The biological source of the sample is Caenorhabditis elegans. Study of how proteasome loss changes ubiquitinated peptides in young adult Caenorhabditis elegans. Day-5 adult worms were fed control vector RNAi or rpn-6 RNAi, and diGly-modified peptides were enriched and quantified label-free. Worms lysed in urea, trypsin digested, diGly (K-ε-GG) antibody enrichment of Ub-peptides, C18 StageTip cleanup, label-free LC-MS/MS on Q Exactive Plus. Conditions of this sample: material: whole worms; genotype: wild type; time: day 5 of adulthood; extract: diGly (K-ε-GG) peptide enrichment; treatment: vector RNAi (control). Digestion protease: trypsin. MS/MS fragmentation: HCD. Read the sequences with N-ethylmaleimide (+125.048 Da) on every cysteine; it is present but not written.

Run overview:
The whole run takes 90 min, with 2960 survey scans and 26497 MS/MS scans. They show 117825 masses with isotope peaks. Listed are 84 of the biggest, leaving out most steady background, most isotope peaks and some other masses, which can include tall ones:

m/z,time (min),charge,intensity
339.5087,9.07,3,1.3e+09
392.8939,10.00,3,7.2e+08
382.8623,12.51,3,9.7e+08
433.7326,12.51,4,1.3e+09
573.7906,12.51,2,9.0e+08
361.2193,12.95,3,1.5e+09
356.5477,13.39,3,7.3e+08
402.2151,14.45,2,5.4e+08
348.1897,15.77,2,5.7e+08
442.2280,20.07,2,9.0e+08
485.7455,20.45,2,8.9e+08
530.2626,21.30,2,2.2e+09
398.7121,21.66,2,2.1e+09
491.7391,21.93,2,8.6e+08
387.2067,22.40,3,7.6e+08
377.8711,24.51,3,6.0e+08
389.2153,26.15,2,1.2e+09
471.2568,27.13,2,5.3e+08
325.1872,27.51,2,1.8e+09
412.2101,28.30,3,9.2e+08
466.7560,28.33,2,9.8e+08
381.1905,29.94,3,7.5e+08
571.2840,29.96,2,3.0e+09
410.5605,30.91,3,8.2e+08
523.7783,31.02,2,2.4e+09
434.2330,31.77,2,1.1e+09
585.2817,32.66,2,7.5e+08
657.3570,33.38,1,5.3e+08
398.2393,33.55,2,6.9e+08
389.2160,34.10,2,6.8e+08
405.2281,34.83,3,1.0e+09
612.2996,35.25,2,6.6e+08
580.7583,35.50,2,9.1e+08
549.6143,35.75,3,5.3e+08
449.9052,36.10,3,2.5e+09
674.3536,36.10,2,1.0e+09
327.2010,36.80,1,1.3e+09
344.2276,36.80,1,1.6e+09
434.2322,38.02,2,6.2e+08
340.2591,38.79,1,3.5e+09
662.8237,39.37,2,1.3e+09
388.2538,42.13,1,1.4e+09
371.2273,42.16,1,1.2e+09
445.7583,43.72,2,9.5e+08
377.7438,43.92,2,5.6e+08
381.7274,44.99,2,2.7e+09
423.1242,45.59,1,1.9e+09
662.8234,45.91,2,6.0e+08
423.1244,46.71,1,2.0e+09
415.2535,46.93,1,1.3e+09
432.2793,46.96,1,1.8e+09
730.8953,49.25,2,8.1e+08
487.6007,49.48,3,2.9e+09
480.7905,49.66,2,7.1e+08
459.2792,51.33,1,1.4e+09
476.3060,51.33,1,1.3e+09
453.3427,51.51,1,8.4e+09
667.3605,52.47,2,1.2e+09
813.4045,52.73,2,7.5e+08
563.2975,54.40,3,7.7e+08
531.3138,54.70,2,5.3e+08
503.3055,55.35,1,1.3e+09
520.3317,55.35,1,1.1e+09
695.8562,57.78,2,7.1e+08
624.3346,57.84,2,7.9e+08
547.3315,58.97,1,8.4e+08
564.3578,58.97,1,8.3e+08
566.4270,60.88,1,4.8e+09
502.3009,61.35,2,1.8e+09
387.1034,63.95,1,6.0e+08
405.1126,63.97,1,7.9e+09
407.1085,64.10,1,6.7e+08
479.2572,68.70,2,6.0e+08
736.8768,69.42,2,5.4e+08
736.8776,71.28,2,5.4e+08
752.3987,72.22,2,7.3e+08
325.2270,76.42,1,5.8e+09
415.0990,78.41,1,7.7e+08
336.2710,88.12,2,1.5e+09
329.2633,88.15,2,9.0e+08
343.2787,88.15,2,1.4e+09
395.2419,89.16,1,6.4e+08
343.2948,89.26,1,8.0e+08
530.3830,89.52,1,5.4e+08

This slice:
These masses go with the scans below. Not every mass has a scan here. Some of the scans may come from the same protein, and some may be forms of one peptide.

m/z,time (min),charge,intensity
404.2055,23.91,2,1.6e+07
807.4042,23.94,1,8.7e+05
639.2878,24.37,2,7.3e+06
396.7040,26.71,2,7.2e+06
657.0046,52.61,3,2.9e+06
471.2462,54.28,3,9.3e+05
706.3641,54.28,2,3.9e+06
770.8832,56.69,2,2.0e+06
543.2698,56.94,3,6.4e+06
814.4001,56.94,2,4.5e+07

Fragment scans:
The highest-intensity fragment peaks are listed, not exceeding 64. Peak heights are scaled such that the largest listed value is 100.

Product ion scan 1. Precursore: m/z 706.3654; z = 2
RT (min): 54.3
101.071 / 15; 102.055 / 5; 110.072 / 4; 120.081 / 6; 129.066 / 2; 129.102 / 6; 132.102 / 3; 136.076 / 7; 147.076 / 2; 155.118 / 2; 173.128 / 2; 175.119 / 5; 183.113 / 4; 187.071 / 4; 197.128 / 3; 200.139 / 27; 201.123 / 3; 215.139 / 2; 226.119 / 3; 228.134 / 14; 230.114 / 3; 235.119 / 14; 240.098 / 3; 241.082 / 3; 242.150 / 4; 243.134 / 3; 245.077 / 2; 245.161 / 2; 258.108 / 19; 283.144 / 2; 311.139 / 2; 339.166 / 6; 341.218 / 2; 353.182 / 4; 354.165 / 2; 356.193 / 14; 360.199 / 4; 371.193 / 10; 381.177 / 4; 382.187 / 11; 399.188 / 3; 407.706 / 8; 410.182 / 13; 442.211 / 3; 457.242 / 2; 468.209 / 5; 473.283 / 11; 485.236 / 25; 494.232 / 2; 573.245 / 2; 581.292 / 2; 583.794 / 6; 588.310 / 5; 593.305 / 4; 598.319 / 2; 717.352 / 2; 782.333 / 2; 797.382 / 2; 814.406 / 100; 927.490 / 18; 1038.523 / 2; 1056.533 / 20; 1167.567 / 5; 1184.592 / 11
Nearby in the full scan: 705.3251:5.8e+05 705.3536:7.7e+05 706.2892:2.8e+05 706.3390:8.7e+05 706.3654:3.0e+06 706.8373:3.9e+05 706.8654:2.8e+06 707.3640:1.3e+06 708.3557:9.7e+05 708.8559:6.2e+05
Proposed peptide: NLQEIPEDIANR (99%)
Protein: Protein unc-87 (unc-87, P37806)
Peak labels:
101.071 imm Q
102.055 imm E
175.119 y1
200.139 a2
215.139 internal EI-CO
228.134 b2
230.114 internal QE-CO
240.098 internal QE-H2O
242.150 internal LQ
243.134 internal EI
245.077 internal ED
258.108 internal QE
339.166 b3-NH3
353.182 internal LQE-H2O
356.193 b3
360.199 y3
371.193 internal LQE
407.706 y7 2+
457.242 a4
468.209 b4-NH3
473.283 y4
485.236 b4
581.292 b5-NH3
583.794 y10-H2O 2+
588.310 y5
598.319 b5
717.352 y6
797.382 y7-NH3
814.406 y7
927.490 y8
1038.523 y9-H2O
1056.533 y9
1167.567 y10-NH3
1184.592 y10

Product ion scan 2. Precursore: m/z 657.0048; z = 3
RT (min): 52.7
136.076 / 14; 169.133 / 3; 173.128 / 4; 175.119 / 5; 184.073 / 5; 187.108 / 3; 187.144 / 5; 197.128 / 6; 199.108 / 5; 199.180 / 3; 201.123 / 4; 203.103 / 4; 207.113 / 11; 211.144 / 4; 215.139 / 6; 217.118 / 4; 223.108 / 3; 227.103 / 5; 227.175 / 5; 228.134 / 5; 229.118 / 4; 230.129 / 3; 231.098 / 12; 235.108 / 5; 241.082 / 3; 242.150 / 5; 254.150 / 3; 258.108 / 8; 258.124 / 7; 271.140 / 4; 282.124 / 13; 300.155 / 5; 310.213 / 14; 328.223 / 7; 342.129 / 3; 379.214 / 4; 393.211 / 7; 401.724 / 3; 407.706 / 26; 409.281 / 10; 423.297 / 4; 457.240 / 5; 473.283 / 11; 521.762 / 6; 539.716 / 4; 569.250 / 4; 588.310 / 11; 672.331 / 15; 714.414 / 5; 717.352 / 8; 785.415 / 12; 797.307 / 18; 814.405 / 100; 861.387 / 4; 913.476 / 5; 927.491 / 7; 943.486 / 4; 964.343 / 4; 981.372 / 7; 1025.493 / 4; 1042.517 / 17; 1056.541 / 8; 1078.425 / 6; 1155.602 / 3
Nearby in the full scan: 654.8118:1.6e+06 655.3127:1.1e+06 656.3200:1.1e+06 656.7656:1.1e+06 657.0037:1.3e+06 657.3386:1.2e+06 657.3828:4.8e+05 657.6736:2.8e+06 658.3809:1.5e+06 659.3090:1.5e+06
Relative to scan 1, this peptide measures about 557.28 Da heavier. Shared peaks include scan 1's y1, y4, y5, y6, y7, y7 2+, y8 and y9. Shifted by that mass: scan 1's b2 to 785.415 (b6 here), b3 to 913.476 (b7 here), b4 to 1042.517 (b8 here), b5 to 1155.602 (b9 here).
Proposed peptide: VK[GG]SENLQEIPEDIANR (99%)
Protein: Protein unc-87 (unc-87, P37806)
Peak labels:
175.119 y1
199.108 internal PE-CO
201.123 internal DI-CO
211.144 internal IP
227.103 internal PE
228.134 internal NL
229.118 internal DI
242.150 internal LQ
258.108 internal QE
300.155 internal DIA
342.129 internal PED
393.211 b6 2+
407.706 y7 2+
457.240 b7 2+
473.283 y4
521.762 b8 2+
588.310 y5
672.331 b5
717.352 y6
785.415 b6
814.405 y7
913.476 b7
927.491 y8
1025.493 b8-NH3
1042.517 b8
1056.541 y9
1155.602 b9

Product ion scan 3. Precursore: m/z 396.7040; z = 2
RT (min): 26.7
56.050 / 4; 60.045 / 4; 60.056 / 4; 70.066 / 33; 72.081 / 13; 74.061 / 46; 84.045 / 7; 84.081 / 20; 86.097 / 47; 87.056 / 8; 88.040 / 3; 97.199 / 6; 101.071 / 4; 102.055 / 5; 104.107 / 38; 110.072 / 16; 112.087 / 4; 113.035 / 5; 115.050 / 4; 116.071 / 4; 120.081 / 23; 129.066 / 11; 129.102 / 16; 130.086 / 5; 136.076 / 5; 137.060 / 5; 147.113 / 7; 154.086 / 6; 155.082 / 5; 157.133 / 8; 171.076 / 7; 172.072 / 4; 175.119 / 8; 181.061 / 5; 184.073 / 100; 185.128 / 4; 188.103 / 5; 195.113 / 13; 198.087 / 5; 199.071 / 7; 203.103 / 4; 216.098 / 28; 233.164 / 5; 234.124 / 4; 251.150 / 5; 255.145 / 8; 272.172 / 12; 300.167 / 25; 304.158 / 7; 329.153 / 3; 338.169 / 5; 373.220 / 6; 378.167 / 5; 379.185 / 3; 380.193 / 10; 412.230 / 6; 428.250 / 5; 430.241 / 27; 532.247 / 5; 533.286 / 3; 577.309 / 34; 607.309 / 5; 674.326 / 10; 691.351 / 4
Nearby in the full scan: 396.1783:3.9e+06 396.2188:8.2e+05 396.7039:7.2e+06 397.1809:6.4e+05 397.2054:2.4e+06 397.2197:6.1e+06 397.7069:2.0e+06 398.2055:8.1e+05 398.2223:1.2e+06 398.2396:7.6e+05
Proposed peptide: TNFGTPR (99%)
Protein: Protein unc-87 (unc-87, P37806)
Peak labels:
70.066 imm P
74.061 a1
87.056 imm N
112.087 imm R-NH3
120.081 imm F
175.119 y1
188.103 a2
198.087 b2-H2O
199.071 b2-NH3
216.098 b2
255.145 y2-NH3
272.172 y2
373.220 y3
412.230 y4-H2O
430.241 y4
577.309 y5
674.326 y6-NH3
691.351 y6

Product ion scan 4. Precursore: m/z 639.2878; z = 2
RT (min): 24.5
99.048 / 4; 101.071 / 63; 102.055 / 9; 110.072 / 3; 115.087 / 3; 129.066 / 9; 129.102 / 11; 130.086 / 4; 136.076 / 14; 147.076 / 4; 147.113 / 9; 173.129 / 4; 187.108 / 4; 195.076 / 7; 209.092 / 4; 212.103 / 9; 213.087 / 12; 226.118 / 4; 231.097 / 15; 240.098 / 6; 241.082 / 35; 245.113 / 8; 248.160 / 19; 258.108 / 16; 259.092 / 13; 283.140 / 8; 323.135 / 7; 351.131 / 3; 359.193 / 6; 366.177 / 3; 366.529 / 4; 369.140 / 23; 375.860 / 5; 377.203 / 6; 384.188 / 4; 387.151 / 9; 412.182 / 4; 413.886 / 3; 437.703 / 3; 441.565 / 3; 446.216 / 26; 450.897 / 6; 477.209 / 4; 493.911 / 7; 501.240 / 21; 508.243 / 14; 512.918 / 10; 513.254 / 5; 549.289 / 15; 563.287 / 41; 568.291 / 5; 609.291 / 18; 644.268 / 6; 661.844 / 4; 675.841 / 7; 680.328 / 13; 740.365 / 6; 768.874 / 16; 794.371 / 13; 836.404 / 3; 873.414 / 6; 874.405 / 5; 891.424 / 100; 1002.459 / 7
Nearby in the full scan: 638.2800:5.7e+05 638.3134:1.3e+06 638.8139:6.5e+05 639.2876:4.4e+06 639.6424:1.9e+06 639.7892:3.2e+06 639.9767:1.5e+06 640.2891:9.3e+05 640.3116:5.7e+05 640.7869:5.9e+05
Proposed peptide: EEQPNATMETK (99%)
Protein: Protein unc-87 (unc-87, P37806)
Peak labels:
101.071 imm Q
102.055 a1
129.102 y1-H2O
130.086 y1-NH3
147.113 y1
212.103 internal PN
226.118 internal QP
231.097 a2
240.098 internal EQ-H2O
241.082 b2-H2O
248.160 y2
258.108 internal EQ
259.092 b2
283.140 internal PNA
359.193 y3-H2O
369.140 b3-H2O
377.203 y3
384.188 internal PNAT
387.151 b3
437.703 y8-NH3 2+
446.216 y8 2+
501.240 y9-H2O 2+
508.243 y4
609.291 y5
644.268 internal PNATME
680.328 y6
794.371 y7
873.414 y8-H2O
874.405 y8-NH3
891.424 y8
1002.459 y9-NH3

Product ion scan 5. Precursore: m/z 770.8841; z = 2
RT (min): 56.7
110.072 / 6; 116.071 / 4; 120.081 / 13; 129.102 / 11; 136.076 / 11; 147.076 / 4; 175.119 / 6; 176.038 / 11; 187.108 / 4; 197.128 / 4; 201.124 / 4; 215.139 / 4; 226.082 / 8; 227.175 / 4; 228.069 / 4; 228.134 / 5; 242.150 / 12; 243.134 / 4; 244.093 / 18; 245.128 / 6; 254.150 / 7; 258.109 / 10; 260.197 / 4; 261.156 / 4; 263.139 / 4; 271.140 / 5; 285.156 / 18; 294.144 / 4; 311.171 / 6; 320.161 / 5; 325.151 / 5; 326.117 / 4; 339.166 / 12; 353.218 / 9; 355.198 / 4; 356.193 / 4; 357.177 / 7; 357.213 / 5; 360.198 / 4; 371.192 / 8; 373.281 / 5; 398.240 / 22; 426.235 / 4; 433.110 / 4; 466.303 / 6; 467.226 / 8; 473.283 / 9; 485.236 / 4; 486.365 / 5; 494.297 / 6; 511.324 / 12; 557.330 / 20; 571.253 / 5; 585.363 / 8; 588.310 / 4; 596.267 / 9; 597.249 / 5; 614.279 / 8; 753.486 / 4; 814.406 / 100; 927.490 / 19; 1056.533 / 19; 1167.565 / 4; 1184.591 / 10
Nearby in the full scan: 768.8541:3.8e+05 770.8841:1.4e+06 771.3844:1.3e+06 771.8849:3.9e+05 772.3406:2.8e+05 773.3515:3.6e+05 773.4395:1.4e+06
Against scan 1, the neutral mass is about 129.04 Da heavier. Shared peaks include that scan's y1, y3, y4, y5, y7, y8, y9 and y10. Moved by the same mass: scan 1's b2 to 357.177 (b3 here), b3 to 485.236 (b4 here), b4 to 614.279 (b5 here).
Proposed peptide: ENLQEIPEDIANR (99%)
Protein: Protein unc-87 (unc-87, P37806)
Peak labels:
175.119 y1
215.139 internal EI-CO
226.082 b2-H2O
228.134 internal NL
242.150 internal LQ
243.134 internal EI
244.093 b2
258.109 internal QE
339.166 b3-H2O
356.193 internal NLQ
357.177 b3
360.198 y3
371.192 internal LQE
467.226 b4-H2O
473.283 y4
485.236 b4
588.310 y5
596.267 b5-H2O
597.249 b5-NH3
614.279 b5
814.406 y7
927.490 y8
1056.533 y9
1167.565 y10-NH3
1184.591 y10

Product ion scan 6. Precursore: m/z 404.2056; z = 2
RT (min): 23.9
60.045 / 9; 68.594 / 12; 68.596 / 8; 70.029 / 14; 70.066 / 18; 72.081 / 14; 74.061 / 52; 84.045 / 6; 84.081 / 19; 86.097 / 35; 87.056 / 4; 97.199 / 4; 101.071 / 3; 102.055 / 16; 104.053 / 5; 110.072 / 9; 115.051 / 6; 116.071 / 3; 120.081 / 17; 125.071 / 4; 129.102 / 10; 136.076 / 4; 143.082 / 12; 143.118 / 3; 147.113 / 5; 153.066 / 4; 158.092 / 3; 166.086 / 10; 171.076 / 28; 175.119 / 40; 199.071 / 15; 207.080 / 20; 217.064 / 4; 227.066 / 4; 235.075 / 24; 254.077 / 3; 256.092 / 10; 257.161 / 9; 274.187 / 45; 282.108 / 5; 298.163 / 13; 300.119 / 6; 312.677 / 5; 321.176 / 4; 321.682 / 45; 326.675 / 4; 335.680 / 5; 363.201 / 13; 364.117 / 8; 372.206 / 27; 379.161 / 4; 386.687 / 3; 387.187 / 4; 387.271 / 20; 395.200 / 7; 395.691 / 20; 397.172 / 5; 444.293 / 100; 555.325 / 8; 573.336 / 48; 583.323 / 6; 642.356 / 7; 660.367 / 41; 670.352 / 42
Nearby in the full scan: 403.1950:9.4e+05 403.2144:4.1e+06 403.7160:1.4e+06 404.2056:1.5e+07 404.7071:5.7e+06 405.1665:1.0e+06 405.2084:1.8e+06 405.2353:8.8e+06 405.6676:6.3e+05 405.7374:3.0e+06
Proposed peptide: M[Oxidation]SEGIVR (99%)
Protein: Protein unc-87 (unc-87, P37806)
Peak labels:
60.045 imm S
72.081 imm V
84.045 imm E-H2O
86.097 imm L/I
102.055 imm E
104.053 imm M
158.092 y1-NH3
171.076 b2-CH4SO
175.119 y1
207.080 a2
217.064 b2-H2O
235.075 b2
257.161 y2-NH3
274.187 y2
300.119 b3-CH4SO
321.682 y6-H2O 2+
364.117 b3
372.206 p-CH4SO 2+
387.187 internal SEGI
387.271 y3
395.200 p-H2O 2+
395.691 p-NH3 2+
444.293 y4
555.325 y5-H2O
573.336 y5
642.356 y6-H2O
660.367 y6

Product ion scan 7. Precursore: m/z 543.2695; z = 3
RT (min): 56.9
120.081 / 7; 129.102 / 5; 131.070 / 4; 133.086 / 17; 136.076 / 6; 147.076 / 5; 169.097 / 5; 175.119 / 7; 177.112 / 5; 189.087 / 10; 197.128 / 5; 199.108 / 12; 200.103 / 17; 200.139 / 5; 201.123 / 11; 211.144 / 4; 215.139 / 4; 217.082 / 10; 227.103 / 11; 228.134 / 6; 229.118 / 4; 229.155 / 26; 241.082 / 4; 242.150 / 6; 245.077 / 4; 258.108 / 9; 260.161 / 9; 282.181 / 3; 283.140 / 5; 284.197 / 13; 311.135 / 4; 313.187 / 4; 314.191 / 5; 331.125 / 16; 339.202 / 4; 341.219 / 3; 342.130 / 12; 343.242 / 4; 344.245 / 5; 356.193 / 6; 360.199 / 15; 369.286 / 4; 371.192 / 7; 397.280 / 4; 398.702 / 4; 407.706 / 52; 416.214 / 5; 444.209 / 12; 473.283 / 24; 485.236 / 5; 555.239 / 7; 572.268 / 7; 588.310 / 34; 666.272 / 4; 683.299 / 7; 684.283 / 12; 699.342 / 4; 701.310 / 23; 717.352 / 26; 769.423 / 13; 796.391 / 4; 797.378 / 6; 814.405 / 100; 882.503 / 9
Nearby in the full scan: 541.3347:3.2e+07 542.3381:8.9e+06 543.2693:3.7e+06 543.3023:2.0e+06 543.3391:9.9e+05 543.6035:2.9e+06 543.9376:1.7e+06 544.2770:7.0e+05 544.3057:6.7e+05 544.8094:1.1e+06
Against scan 5, this peptide measures about 87.03 Da heavier. Recurring here: scan 5's y1, y3, y4 and y5. Moved by the same mass: scan 5's b2 to 331.125 (b3 here), b3 to 444.209 (b4 here), b4 to 572.268 (b5 here), b5 to 701.310 (b6 here).
Proposed peptide: SENLQEIPEDIANR (99%)
Protein: Protein unc-87 (unc-87, P37806)
Peak labels:
175.119 y1
189.087 a2
199.108 internal PE-CO
200.139 internal NL-CO
201.123 internal DI-CO
211.144 internal IP
217.082 b2
227.103 internal PE
228.134 internal NL
229.118 internal DI
242.150 internal LQ
245.077 internal ED
258.108 internal QE
331.125 b3
342.130 internal PED
356.193 internal NLQ
360.199 y3
371.192 internal LQE
398.702 y7-H2O 2+
407.706 y7 2+
416.214 a4
444.209 b4
473.283 y4
485.236 internal ENLQ
555.239 b5-NH3
572.268 b5
588.310 y5
683.299 b6-H2O
684.283 b6-NH3
699.342 y6-H2O
701.310 b6
717.352 y6
796.391 b7-H2O
814.405 p 2+

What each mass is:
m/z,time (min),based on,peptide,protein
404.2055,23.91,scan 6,M[Oxidation]SEGIVR,unc-87
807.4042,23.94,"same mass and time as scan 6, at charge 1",M[Oxidation]SEGIVR,unc-87
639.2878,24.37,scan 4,EEQPNATMETK,unc-87
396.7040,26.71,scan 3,TNFGTPR,unc-87
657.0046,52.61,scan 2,VK[GG]SENLQEIPEDIANR,unc-87
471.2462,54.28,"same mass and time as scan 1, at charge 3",NLQEIPEDIANR,unc-87
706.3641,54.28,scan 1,NLQEIPEDIANR,unc-87
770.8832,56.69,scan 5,ENLQEIPEDIANR,unc-87
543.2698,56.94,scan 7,SENLQEIPEDIANR,unc-87
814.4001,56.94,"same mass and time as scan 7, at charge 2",SENLQEIPEDIANR,unc-87

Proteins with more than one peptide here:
- Scans 1, 2, 3, 4, 5, 6 and 7: 7 peptides of Protein unc-87 (unc-87, P37806). These scans cover residues 202-212, 253-259, 265-280 and 333-339 of its 565 residues.